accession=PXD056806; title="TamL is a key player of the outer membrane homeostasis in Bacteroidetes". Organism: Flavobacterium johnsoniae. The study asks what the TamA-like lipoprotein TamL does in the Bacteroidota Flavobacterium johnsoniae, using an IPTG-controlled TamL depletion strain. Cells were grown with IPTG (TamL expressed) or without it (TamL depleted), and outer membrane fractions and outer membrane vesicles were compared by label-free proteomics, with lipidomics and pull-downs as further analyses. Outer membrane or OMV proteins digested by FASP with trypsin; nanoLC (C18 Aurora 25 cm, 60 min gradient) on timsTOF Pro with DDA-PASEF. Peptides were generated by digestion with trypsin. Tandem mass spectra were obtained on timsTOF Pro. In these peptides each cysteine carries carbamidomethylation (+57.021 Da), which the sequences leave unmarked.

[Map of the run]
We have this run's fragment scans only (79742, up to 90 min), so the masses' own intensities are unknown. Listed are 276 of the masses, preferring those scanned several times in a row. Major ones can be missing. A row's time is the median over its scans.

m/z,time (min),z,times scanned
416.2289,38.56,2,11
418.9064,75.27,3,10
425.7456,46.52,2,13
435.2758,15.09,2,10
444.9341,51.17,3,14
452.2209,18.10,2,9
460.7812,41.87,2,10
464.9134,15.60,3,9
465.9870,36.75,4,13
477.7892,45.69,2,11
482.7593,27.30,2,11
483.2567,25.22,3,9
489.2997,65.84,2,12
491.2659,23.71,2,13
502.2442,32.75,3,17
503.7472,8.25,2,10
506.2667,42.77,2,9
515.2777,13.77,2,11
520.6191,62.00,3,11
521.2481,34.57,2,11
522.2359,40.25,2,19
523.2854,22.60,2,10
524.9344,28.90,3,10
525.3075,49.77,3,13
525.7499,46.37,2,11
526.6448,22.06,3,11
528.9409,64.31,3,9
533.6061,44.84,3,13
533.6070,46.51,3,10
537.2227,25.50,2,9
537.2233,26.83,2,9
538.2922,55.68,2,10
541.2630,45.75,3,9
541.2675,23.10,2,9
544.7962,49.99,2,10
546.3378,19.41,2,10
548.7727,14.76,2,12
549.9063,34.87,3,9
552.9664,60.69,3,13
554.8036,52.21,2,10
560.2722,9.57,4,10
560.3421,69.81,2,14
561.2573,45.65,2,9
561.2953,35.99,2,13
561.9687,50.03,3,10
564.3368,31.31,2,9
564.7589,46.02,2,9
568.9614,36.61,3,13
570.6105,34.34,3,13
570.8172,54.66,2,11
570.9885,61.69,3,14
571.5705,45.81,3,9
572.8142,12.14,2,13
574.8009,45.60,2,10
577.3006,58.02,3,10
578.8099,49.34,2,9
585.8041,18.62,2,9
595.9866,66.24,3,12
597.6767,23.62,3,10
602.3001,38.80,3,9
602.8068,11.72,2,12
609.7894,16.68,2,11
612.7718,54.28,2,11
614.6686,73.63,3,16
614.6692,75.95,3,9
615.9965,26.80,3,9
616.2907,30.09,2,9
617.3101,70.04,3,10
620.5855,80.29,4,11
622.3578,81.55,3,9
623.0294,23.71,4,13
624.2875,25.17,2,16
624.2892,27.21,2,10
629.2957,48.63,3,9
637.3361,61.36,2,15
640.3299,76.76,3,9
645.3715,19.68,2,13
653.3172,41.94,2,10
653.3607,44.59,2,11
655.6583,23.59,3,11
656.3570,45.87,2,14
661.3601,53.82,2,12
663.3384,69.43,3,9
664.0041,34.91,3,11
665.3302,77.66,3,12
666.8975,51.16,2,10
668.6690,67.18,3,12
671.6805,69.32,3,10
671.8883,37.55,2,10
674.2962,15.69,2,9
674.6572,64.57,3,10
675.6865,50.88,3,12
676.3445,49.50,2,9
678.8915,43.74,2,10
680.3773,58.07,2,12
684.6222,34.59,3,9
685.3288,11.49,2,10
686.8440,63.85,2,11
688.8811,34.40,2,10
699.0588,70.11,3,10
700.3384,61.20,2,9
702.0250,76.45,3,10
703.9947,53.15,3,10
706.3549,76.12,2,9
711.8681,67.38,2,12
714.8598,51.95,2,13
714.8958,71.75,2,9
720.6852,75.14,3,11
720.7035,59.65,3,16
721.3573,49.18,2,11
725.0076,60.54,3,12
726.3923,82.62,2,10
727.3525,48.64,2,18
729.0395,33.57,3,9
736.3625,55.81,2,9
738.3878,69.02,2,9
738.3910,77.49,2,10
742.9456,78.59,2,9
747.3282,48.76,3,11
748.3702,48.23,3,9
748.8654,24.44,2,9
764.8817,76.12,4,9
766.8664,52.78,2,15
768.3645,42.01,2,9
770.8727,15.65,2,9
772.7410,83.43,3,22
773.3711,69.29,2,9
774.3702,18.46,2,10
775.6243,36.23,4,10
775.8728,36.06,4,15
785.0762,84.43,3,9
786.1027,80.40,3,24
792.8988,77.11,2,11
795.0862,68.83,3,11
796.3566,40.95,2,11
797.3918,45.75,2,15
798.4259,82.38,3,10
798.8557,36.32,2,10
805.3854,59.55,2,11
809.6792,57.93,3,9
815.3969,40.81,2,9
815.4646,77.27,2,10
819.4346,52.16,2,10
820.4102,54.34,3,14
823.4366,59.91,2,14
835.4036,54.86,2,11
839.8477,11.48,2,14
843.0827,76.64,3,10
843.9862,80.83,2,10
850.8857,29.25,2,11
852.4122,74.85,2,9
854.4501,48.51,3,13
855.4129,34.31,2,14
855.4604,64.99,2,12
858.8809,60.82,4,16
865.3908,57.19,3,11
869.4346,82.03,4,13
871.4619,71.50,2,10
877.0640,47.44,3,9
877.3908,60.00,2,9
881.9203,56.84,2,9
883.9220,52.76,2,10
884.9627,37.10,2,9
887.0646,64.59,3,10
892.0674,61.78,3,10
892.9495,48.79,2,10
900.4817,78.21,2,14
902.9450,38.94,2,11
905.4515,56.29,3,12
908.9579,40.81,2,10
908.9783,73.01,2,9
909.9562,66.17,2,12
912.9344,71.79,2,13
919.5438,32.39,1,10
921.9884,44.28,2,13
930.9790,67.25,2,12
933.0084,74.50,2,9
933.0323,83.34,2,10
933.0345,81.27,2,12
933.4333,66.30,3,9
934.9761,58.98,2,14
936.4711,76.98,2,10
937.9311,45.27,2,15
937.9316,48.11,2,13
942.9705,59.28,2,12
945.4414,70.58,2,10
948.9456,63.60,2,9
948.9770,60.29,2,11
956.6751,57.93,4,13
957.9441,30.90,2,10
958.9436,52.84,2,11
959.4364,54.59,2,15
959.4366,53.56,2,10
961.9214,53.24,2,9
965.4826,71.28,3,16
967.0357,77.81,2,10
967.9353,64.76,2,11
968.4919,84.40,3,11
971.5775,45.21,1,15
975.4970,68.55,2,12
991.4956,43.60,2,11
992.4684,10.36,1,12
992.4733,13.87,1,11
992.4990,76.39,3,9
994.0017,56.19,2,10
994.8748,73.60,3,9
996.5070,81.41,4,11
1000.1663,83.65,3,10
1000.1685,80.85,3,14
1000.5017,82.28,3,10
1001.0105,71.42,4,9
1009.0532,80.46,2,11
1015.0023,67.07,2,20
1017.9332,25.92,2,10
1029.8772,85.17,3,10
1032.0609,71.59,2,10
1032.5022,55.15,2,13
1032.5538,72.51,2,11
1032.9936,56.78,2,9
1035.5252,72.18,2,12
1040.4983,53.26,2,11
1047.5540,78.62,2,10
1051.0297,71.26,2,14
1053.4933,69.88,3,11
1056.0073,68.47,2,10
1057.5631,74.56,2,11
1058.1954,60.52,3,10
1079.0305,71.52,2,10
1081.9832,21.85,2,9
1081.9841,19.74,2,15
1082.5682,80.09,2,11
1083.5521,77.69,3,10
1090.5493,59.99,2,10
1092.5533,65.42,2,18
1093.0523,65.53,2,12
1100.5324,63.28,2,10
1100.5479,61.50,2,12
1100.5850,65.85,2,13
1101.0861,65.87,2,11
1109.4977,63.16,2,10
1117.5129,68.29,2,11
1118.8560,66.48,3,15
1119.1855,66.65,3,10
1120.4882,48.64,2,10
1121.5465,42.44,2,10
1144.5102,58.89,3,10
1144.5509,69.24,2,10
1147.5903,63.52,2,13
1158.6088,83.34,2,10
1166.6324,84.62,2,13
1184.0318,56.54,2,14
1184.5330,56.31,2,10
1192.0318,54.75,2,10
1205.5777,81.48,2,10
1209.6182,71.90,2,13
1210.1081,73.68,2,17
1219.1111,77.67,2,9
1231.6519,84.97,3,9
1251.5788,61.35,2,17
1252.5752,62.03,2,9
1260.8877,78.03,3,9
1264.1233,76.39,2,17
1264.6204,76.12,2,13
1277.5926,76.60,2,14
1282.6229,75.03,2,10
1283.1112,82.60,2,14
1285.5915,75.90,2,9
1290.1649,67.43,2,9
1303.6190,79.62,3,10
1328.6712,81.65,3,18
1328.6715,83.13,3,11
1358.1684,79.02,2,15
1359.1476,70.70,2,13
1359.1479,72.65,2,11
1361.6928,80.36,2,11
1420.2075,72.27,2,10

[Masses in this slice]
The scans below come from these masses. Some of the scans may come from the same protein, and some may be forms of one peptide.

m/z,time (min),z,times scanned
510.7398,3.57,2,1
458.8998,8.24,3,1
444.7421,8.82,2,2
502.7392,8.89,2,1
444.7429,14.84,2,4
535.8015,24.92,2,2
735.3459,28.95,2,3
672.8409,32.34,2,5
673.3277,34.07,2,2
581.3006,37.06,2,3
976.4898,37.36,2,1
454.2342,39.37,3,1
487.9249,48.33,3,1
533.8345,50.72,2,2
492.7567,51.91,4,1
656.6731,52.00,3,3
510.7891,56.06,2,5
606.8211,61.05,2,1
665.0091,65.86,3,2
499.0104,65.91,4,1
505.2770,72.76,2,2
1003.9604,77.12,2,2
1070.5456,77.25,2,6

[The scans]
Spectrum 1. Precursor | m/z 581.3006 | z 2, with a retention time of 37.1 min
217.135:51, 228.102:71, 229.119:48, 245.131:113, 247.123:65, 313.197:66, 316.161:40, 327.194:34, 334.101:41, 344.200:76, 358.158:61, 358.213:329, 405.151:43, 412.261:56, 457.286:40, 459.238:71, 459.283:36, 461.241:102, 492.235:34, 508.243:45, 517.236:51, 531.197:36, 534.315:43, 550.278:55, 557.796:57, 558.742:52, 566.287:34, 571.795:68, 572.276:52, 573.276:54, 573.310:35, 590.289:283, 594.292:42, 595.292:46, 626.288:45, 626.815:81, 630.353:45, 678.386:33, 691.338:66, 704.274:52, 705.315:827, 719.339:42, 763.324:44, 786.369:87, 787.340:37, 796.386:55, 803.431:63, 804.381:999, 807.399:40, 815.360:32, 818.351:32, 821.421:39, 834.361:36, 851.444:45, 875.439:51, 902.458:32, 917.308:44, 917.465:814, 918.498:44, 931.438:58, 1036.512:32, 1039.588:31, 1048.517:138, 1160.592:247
Putative peptide: IMIVDEQTGR
Match probability: 99%
Lower-ranked matches: none close
Source protein: Protein translocase subunit SecA (secA, A5F9W6)
Ion assignments:
- y4, 461.241
- y5, 590.289
- y6, 705.315
- y7, 804.381
- y8, 917.465
- y8^2+, 459.238
- y9, 1048.517
- b2, 245.131
- b3, 358.213
- b4, 457.286
- y3-NH3, 316.161
- y5-H2O, 572.276
- y7-H2O, 786.369
- a2, 217.135
- internal-MIV, 344.200

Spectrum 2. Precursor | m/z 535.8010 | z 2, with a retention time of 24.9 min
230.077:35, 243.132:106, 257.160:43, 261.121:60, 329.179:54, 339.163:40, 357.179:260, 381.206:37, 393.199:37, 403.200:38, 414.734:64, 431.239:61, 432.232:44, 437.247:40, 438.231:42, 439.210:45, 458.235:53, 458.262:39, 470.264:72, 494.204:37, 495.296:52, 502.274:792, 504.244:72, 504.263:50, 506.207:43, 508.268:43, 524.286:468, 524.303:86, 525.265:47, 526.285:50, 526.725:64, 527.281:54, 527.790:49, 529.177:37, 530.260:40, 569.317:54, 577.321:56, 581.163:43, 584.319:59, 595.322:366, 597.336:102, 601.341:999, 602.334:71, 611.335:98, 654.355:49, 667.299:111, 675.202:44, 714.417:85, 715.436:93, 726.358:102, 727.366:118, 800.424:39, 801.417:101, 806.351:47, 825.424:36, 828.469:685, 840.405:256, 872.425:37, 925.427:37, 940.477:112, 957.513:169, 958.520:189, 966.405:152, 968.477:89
Putative peptide: IENLVAQQR
Match probability: 99%
Lower-ranked matches: none close
Source protein: Protein translocase subunit SecA (secA, A5F9W6)
Ion assignments:
- y3, 431.239
- y4, 502.274
- y5, 601.341
- y6, 714.417
- y7, 828.469
- y7^2+, 414.734
- y8, 957.513
- b2, 243.132
- b3, 357.179
- b4, 470.264
- y5-NH3, 584.319
- y8-NH3, 940.477
- b3-H2O, 339.163
- a3, 329.179
- parent-NH3^2+, 527.281
- y8 13C, 958.520

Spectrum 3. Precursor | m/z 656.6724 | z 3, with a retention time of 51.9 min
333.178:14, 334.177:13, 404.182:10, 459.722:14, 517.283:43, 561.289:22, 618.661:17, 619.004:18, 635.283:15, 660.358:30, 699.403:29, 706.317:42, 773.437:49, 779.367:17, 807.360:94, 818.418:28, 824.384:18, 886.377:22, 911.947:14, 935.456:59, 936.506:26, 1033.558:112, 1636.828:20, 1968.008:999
Putative peptide: DREFSATKPYIVIDGEK
Match probability: 99%
Lower-ranked matches: none close
Source protein: Protein translocase subunit SecA (secA, A5F9W6)
Ion assignments:
- y3, 333.178
- y5, 561.289
- y6, 660.358
- y7, 773.437
- y8, 936.506
- y9, 1033.558
- y9^2+, 517.283
- b5, 635.283
- b6, 706.317
- b7, 807.360
- b7^2+, 404.182
- b8, 935.456
- b14^2+, 818.418
- b8-NH3^2+, 459.722
- a7, 779.367
- parent, 1968.008

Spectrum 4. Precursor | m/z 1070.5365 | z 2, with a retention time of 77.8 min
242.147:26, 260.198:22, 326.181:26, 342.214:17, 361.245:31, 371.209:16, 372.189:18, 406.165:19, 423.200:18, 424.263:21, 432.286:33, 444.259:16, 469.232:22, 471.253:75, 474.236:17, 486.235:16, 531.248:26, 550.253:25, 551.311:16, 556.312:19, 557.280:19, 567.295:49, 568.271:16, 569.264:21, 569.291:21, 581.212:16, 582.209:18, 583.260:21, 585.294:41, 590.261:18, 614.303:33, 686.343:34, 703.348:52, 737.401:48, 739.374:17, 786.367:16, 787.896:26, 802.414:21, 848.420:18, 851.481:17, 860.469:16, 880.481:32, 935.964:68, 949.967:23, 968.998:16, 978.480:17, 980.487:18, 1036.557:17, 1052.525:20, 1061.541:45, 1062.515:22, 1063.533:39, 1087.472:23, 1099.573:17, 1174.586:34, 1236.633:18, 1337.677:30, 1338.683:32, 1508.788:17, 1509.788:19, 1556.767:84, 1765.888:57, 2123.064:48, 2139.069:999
Putative peptide: unknown

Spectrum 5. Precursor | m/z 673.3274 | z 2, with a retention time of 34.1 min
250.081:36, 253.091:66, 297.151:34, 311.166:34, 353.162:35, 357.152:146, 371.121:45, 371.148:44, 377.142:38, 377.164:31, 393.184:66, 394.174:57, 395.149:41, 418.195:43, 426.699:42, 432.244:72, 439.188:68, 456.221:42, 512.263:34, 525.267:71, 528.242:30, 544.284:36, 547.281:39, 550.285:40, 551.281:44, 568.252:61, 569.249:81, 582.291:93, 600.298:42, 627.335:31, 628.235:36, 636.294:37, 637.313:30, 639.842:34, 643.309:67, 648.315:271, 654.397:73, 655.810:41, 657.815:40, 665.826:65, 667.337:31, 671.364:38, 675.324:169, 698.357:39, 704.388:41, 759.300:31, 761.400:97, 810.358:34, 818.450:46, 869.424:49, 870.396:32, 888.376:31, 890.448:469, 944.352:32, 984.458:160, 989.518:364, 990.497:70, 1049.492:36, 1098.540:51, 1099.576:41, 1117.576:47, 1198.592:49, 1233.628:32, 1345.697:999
Putative peptide: NNQVELTDN[+0.9840]GIK
Match probability: 85%
Lower-ranked matches: none close
Source protein: Protein translocase subunit SecA (secA, A5F9W6)
Ion assignments:
- y4, 432.244
- y5, 547.281
- y6, 648.315
- y7, 761.400
- y8, 890.448
- y9, 989.518
- y10, 1117.576
- b3, 357.152
- b4, 456.221
- b6, 698.357
- y10-H2O, 1099.576
- y10-H2O^2+, 550.285
- b4-NH3, 439.188

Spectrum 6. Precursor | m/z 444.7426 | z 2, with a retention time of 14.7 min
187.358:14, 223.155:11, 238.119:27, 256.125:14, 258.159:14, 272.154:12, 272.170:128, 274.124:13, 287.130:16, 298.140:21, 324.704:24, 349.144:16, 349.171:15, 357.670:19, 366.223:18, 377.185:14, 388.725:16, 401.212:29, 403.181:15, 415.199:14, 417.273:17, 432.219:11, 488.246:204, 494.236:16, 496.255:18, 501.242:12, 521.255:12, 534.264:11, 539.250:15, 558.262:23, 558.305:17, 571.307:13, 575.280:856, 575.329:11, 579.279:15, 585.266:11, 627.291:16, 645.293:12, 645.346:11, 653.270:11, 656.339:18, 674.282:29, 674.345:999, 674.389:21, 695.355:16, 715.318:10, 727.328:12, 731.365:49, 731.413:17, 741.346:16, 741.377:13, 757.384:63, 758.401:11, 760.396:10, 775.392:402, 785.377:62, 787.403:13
Putative peptide: LTVSSEPR
Match probability: 99%
Lower-ranked matches: none close
Source protein: Large ribosomal subunit protein bL34 (rpmH, A0A1B2U1E7)
Ion assignments:
- y2, 272.170
- y3, 401.212
- y4, 488.246
- y5, 575.280
- y6, 674.345
- y7, 775.392
- y6-H2O, 656.339
- y7-H2O, 757.384
- internal-VSSE, 403.181

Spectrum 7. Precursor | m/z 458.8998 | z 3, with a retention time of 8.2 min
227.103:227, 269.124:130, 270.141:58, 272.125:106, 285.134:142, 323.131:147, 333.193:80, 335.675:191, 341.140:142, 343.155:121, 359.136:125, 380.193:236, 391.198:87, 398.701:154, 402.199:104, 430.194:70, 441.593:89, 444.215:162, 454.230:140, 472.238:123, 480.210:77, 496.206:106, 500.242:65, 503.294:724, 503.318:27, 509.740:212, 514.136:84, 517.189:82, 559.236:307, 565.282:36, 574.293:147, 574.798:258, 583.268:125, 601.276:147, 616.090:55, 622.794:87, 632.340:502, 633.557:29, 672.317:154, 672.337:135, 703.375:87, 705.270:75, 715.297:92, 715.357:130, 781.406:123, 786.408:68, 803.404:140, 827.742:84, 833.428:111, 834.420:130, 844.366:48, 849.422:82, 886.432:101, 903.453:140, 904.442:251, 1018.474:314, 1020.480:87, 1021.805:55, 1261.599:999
Putative peptide: LDKDAEAEAKER
Match probability: 99%
Lower-ranked matches: none close
Source protein: Protein translocase subunit SecA (secA, A5F9W6)
Ion assignments:
- y4, 503.294
- y5, 632.340
- y6, 703.375
- y8, 903.453
- y9, 1018.474
- y9^2+, 509.740
- y11, 1261.599
- b4, 472.238
- b6, 672.317
- y8-NH3, 886.432
- y10-NH3^2+, 565.282
- y11-NH3^2+, 622.794
- b4-H2O, 454.230
- internal-AEA, 272.125
- internal-DKDA, 430.194

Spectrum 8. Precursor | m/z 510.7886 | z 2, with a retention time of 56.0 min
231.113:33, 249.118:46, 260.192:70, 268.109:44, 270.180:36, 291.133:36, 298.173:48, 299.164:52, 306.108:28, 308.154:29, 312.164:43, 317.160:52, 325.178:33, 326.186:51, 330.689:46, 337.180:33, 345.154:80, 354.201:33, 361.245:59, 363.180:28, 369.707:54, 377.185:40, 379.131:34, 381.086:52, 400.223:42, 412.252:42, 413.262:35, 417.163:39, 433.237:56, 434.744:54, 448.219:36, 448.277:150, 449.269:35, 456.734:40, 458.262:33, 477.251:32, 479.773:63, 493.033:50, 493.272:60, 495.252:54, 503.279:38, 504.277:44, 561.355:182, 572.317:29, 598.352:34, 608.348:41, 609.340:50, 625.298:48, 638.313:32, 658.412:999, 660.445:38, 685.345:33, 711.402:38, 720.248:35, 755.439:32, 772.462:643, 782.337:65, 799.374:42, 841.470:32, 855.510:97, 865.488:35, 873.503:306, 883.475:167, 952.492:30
Putative peptide: none found

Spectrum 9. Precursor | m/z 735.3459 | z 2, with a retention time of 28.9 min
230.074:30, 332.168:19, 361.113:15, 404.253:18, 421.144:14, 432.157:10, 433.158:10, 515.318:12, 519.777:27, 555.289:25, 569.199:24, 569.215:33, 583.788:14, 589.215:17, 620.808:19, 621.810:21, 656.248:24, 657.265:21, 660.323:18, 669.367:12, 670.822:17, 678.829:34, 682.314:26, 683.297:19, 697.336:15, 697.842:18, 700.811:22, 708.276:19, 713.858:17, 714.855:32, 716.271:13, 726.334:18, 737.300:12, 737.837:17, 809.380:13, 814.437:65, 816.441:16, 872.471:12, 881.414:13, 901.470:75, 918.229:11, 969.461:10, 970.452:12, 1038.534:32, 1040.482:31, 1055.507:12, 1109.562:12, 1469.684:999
Putative peptide: DNMAHSPSDLVQR
Match probability: 90%
Lower-ranked matches: none close
Source protein: Protein translocase subunit SecA (secA, A5F9W6)
Ion assignments:
- y7, 814.437
- y8, 901.470
- y9, 1038.534
- y9^2+, 519.777
- y10, 1109.562
- y10^2+, 555.289
- y11^2+, 620.808
- b2, 230.074
- b3, 361.113
- b4, 432.157
- b5, 569.215
- b6, 656.248
- parent-H2O^2+, 726.334
- parent, 1469.684

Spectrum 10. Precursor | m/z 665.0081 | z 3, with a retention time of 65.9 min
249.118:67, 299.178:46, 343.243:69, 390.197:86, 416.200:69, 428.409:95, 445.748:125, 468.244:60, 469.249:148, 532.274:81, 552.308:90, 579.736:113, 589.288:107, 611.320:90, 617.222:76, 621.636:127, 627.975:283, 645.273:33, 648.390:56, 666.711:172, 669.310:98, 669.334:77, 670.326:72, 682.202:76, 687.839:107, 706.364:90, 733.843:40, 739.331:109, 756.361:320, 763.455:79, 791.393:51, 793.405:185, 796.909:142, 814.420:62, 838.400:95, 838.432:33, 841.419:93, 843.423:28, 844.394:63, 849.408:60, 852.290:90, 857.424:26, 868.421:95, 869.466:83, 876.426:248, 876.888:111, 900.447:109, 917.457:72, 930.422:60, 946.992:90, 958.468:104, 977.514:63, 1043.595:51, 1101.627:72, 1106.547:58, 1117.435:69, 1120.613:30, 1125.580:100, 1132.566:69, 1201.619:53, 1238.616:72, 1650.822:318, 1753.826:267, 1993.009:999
Putative peptide: IKTFESSLMSLSHDELR
Match probability: 90%
Lower-ranked matches: none close
Source protein: Protein translocase subunit SecA (secA, A5F9W6)
Ion assignments:
- y4, 532.274
- y5, 669.334
- y6, 756.361
- y12^2+, 687.839
- y15^2+, 876.426
- b6, 706.364
- b7, 793.405
- y6-NH3, 739.331
- b10-H2O, 1106.547
- b15-H2O^2+, 844.394
- parent, 1993.009

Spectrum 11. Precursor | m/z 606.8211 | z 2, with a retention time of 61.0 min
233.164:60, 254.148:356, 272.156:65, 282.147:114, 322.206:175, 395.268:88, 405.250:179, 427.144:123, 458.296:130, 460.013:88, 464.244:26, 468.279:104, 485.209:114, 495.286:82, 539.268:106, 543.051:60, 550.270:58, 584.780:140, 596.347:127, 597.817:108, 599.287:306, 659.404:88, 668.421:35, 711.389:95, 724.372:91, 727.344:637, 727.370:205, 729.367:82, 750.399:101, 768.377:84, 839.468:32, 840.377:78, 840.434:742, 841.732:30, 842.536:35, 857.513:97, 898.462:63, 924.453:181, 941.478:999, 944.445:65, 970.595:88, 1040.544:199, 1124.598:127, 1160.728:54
Putative peptide: ATVTLQNYFR
Match probability: 99%
Lower-ranked matches: none close
Source protein: Protein translocase subunit SecA (secA, A5F9W6)
Ion assignments:
- y4, 599.287
- y5, 727.344
- y6, 840.434
- y7, 941.478
- y8, 1040.544
- b3, 272.156
- y7-NH3, 924.453
- b3-H2O, 254.148
- b5-H2O, 468.279
- parent-H2O^2+, 597.817

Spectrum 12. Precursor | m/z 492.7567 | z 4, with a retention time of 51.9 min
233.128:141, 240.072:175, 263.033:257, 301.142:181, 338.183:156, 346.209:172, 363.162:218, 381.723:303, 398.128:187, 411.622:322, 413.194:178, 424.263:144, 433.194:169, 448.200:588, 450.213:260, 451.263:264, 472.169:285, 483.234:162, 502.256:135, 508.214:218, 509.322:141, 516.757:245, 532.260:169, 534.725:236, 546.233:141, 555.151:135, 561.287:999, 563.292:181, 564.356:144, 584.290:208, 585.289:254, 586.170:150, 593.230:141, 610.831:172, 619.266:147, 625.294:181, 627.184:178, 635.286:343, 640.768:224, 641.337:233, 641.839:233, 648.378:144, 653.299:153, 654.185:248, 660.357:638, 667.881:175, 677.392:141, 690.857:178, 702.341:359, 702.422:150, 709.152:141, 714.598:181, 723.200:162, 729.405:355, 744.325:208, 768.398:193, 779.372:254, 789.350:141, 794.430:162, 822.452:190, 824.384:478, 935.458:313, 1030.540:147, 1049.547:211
Same neutral mass as scan 3, at another charge and at about the same time. Recurring here: scan 3's b5, b8, y5 and y6.
Putative peptide: DREFSATKPYIVIDGEK
Match probability: 90%
Lower-ranked matches: none close
Source protein: Protein translocase subunit SecA (secA, A5F9W6)
Ion assignments:
- y4, 448.200
- y5, 561.287
- y6, 660.357
- b5, 635.286
- b8, 935.458
- b9^2+, 516.757
- b7-H2O, 789.350

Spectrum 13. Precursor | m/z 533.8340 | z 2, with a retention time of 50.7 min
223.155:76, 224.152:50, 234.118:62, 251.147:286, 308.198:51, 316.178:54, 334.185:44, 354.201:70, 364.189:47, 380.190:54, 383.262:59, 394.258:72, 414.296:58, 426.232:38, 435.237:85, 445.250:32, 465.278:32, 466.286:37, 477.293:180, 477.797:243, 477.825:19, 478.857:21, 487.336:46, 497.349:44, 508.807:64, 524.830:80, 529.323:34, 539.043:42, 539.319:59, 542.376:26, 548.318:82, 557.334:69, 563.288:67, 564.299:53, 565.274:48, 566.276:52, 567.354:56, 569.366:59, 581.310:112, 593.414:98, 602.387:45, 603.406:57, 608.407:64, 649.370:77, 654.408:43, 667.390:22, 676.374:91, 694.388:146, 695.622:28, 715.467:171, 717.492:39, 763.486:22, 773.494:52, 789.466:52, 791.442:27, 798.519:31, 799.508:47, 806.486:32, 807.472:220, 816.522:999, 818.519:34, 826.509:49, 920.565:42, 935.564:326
Putative peptide: IHTLTQLLK
Match probability: 99%
Lower-ranked matches: none close
Source protein: Protein translocase subunit SecA (secA, A5F9W6)
Ion assignments:
- y5, 602.387
- y6, 715.467
- y7, 816.522
- y8^2+, 477.293
- b2, 251.147
- b4, 465.278
- b6, 694.388
- b7, 807.472
- b8, 920.565
- y7-H2O, 798.519
- y7-NH3, 799.508
- y8-H2O, 935.564
- b3-H2O, 334.185
- b5-H2O, 548.318
- b6-H2O, 676.374
- b7-H2O, 789.466
- a2, 223.155
- parent-H2O^2+, 524.830

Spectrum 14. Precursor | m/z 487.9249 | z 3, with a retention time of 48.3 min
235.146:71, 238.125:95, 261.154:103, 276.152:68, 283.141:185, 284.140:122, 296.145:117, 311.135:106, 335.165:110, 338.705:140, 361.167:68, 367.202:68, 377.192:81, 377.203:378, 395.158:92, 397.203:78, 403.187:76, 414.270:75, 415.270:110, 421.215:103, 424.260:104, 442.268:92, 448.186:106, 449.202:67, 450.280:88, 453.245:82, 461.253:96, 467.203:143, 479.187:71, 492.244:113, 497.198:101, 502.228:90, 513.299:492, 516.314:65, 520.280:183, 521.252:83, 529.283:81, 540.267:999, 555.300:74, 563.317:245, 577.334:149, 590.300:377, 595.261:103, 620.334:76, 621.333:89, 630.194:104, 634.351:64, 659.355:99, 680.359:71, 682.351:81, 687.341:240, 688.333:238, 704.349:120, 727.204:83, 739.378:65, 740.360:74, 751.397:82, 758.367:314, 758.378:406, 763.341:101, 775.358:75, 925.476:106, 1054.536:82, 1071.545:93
Putative peptide: VYKEALAFYTEK
Match probability: 99%
Lower-ranked matches: none close
Source protein: Protein translocase subunit SecA (secA, A5F9W6)
Ion assignments:
- y2, 276.152
- y3, 377.203
- y4, 540.267
- y5, 687.341
- y6, 758.367
- y9, 1071.545
- b4, 520.280
- y5-H2O^2+, 335.165
- y6-H2O, 740.360
- y8-NH3, 925.476
- b8-NH3^2+, 453.245
- a2, 235.146
- internal-KEAL, 442.268
- internal-YKEA, 492.244

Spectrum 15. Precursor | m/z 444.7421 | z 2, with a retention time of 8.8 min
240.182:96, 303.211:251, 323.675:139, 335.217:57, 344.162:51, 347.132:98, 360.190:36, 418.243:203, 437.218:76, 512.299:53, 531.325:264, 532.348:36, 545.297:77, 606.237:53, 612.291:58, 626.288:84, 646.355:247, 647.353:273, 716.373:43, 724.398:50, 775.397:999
Putative peptide: IEDIDKR
Match probability: 99%
Lower-ranked matches: none close
Source protein: Protein translocase subunit SecA (secA, A5F9W6)
Ion assignments:
- y2, 303.211
- y3, 418.243
- y4, 531.325
- y5, 646.355
- y5^2+, 323.675
- y6, 775.397

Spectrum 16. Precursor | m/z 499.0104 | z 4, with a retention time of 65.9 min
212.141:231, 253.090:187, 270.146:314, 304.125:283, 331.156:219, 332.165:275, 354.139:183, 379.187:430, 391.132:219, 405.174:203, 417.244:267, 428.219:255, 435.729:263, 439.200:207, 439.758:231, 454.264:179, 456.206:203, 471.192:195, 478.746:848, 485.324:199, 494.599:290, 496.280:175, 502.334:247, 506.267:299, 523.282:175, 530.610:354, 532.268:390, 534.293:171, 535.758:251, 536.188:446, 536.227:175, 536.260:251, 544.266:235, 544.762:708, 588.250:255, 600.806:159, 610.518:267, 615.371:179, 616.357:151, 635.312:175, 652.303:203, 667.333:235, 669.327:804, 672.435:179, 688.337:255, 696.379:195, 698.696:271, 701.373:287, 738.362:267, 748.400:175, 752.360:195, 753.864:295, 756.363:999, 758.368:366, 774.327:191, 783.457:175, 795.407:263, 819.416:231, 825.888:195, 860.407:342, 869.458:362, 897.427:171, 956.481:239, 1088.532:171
The same neutral mass as scan 10, in a different charge state and at about the same time. The peaks in common include scan 10's y4, y5 and y6.
Putative peptide: IKTFESSLMSLSHDELR
Match probability: 99%
Lower-ranked matches: none close
Source protein: Protein translocase subunit SecA (secA, A5F9W6)
Ion assignments:
- y3, 417.244
- y4, 532.268
- y5, 669.327
- y6, 756.363
- y7, 869.458
- y8, 956.481
- y8^2+, 478.746
- y9^2+, 544.266
- y10^2+, 600.806
- y13^2+, 752.360
- y14^2+, 825.888
- y5-NH3, 652.303
- y6-H2O, 738.362
- y9-NH3^2+, 535.758
- y11-H2O^2+, 635.312
- internal-SLM, 332.165
- y9-NH3^2+ 13C, 536.260

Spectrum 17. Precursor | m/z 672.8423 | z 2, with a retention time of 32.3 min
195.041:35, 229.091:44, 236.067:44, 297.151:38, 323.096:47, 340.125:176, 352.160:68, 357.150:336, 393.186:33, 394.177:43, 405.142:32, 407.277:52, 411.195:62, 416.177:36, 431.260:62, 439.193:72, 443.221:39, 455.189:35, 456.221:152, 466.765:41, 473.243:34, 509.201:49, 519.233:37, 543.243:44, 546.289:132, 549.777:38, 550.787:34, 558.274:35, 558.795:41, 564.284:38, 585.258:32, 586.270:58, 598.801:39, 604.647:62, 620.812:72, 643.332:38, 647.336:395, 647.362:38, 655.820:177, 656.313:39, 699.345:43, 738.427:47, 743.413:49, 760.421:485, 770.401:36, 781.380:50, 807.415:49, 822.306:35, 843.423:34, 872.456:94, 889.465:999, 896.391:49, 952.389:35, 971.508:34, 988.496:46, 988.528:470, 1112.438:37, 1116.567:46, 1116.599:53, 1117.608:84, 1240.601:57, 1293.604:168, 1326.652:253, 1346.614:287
Relative to scan 5, the neutral mass is about 0.97 Da lighter. Recurring here: that scan's b3 and b4. Shifted by that mass: that scan's y6 to 647.336, y7 to 760.421, y8 to 889.465, y9 to 988.528, y10 to 1116.599.
Putative peptide: NNQVELTDNGIK
Match probability: 99%
Lower-ranked matches: none close
Source protein: Protein translocase subunit SecA (secA, A5F9W6)
Ion assignments:
- y4, 431.260
- y5, 546.289
- y6, 647.336
- y7, 760.421
- y8, 889.465
- y9, 988.528
- y10, 1116.599
- y10^2+, 558.795
- b2, 229.091
- b3, 357.150
- b4, 456.221
- b5, 585.258
- y9-NH3, 971.508
- b3-NH3, 340.125
- b4-NH3, 439.193
- b7-H2O, 781.380

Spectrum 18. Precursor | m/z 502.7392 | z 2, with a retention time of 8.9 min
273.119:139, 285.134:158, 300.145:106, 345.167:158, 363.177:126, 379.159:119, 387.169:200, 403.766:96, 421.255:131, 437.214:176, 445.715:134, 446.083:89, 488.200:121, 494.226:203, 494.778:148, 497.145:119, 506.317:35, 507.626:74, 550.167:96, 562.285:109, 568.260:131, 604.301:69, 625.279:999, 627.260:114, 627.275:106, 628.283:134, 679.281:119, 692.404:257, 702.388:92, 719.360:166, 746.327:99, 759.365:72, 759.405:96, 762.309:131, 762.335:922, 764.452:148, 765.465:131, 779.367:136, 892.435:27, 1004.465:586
Putative peptide: NKHGFMDR
Match probability: 98%
Lower-ranked matches: none close
Source protein: Large ribosomal subunit protein bL34 (rpmH, A0A1B2U1E7)
Ion assignments:
- y4, 568.260
- y5, 625.279
- y6, 762.335
- y7^2+, 445.715
- y2-NH3, 273.119
- b3-NH3, 363.177
- parent-NH3^2+, 494.226

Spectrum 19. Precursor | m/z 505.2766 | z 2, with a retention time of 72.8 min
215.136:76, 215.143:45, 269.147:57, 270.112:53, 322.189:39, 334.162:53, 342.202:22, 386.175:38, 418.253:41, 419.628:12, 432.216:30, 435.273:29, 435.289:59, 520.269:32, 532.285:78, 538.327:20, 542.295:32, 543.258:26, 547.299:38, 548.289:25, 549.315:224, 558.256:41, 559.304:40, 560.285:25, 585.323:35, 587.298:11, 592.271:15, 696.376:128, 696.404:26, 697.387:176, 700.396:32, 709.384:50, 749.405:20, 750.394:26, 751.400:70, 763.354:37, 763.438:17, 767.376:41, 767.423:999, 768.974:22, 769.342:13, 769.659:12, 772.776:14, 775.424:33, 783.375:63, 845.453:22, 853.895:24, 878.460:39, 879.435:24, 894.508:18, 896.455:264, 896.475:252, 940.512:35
Putative peptide: LEAFNLFR
Match probability: 99%
Lower-ranked matches: none close
Source protein: Protein translocase subunit SecA (secA, A5F9W6)
Ion assignments:
- y2, 322.189
- y3, 435.273
- y4, 549.315
- y5, 696.376
- y6, 767.423
- y7, 896.455
- y4-NH3, 532.285
- y6-NH3, 750.394
- y7-H2O, 878.460
- y7-NH3, 879.435
- b5-NH3, 558.256
- a2, 215.136

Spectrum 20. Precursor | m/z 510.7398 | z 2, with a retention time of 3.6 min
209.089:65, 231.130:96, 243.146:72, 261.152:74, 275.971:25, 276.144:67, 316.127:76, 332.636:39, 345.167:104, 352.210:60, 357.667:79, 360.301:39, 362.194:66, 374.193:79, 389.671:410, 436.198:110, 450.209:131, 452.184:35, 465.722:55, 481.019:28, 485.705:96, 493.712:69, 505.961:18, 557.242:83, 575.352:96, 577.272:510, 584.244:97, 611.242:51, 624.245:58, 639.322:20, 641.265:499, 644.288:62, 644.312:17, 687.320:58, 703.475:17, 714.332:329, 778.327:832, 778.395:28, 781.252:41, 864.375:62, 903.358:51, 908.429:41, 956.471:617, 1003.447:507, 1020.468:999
Putative peptide: NKHGFM[+15.9949]DR
Match probability: 90%
Lower-ranked matches: none close
Source protein: Large ribosomal subunit protein bL34 (rpmH, A0A1B2U1E7)
Ion assignments:
- y4, 584.244
- y5, 641.265
- y6, 778.327
- y6^2+, 389.671
- b2, 243.146
- y5-CH4SO, 577.272
- y5-NH3, 624.245
- y6-CH4SO, 714.332
- y6-CH4SO^2+, 357.667
- b3-H2O, 362.194
- a3, 352.210
- parent, 1020.468

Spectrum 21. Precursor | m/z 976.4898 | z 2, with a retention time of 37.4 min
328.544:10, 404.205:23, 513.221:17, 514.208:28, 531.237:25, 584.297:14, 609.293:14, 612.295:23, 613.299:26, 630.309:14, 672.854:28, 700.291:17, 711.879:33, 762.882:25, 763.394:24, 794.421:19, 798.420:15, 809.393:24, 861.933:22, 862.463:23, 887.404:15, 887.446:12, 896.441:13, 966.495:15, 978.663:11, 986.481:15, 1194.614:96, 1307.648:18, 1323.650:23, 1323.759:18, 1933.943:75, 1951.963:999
Putative peptide: NDTVTVQEVATGKTETMK
Match probability: 90%
Lower-ranked matches: none close
Source protein: Protein translocase subunit SecA (secA, A5F9W6)
Ion assignments:
- y5, 609.293
- y7, 794.421
- y9, 966.495
- y11, 1194.614
- b5, 531.237
- b6, 630.309
- b8, 887.404
- b9, 986.481
- b5-H2O, 513.221
- b5-NH3, 514.208
- b6-H2O, 612.295
- parent, 1951.963

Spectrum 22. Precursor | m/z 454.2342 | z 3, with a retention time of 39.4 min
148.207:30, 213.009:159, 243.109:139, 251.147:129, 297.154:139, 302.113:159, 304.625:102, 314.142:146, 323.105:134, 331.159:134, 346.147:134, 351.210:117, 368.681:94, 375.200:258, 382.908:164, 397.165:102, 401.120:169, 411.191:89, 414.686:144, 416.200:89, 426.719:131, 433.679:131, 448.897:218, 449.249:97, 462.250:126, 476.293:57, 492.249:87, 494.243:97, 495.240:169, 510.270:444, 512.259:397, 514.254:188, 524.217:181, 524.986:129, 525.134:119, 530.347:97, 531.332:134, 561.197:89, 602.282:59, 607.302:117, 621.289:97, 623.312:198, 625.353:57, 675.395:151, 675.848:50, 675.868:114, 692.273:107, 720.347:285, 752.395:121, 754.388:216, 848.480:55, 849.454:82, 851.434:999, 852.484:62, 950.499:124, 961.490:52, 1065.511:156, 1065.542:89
Putative peptide: PAQNVPEIHEAR
Match probability: 99%
Lower-ranked matches: none close
Source protein: Protein translocase subunit SecA (secA, A5F9W6)
Ion assignments:
- y3, 375.200
- y4, 512.259
- y5, 625.353
- y6, 754.388
- y7, 851.434
- y8, 950.499
- b3, 297.154
- b4, 411.191
- b5, 510.270
- b8, 849.454
- y4-H2O, 494.243
- y4-NH3, 495.240
- y11-H2O^2+, 623.312
- b5-H2O, 492.249

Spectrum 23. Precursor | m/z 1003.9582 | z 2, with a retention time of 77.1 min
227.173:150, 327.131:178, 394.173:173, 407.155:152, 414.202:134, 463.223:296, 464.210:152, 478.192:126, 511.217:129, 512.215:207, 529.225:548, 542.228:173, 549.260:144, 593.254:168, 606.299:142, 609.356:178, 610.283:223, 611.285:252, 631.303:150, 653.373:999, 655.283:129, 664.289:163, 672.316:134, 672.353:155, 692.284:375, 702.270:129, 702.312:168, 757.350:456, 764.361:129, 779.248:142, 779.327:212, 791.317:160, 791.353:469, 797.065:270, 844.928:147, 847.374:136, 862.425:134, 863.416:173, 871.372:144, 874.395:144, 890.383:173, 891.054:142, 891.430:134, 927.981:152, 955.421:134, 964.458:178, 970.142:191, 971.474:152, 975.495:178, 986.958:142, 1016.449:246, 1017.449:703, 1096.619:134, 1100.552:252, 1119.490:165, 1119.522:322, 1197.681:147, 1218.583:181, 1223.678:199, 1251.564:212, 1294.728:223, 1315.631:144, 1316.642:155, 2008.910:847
Putative peptide: VDAGADYVVTQMFFDNSK
Match probability: 99%
Lower-ranked matches: none close
Source protein: Methylenetetrahydrofolate reductase (SAMN05444388_101423, A0A1M6QZE5)
Ion assignments:
- y5, 610.283
- y6, 757.350
- y8, 1016.449
- y11, 1315.631
- b5, 414.202
- b6, 529.225
- b7, 692.284
- b8, 791.353
- b11, 1119.522
- y5-NH3, 593.254
- y7-NH3, 871.372
- b6-H2O, 511.217
- a7, 664.289
- internal-GADY, 407.155
- y11 13C, 1316.642

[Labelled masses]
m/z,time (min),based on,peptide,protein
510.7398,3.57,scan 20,NKHGFM[+15.9949]DR,rpmH
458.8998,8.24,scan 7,LDKDAEAEAKER,secA
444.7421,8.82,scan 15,IEDIDKR,secA
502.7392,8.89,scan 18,NKHGFMDR,rpmH
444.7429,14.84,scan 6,LTVSSEPR,rpmH
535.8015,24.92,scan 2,IENLVAQQR,secA
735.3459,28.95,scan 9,DNMAHSPSDLVQR,secA
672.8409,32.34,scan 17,NNQVELTDNGIK,secA
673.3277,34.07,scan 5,NNQVELTDN[+0.9840]GIK,secA
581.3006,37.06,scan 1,IMIVDEQTGR,secA
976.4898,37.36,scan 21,NDTVTVQEVATGKTETMK,secA
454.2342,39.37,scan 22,PAQNVPEIHEAR,secA
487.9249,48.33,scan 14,VYKEALAFYTEK,secA
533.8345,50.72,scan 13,IHTLTQLLK,secA
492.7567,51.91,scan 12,DREFSATKPYIVIDGEK,secA
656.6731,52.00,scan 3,DREFSATKPYIVIDGEK,secA
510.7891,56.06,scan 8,unlabelled,-
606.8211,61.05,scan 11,ATVTLQNYFR,secA
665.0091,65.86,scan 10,IKTFESSLMSLSHDELR,secA
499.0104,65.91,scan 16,IKTFESSLMSLSHDELR,secA
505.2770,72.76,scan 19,LEAFNLFR,secA
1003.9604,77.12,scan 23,VDAGADYVVTQMFFDNSK,Methylenetetrahydrofolate reductase (A0A1M6QZE5)
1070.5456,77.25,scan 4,unlabelled,-

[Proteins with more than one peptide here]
- Scans 1, 2, 3, 5, 7, 9, 10, 11, 12, 13, 14, 15, 16, 17, 19, 21 and 22: 14 peptides of Protein translocase subunit SecA (secA, A5F9W6). These scans cover residues 30-46, 77-83, 137-153, 280-292, 335-343, 425-436, 464-475, 487-495, 513-522, 553-562, 882-893, 994-1001, 1021-1032 and 1080-1097 of its 1114 residues.
- Scans 6, 18 and 20: 2 peptides of Large ribosomal subunit protein bL34 (rpmH, A0A1B2U1E7). These scans cover residues 15-22 and 43-50 of its 53 residues.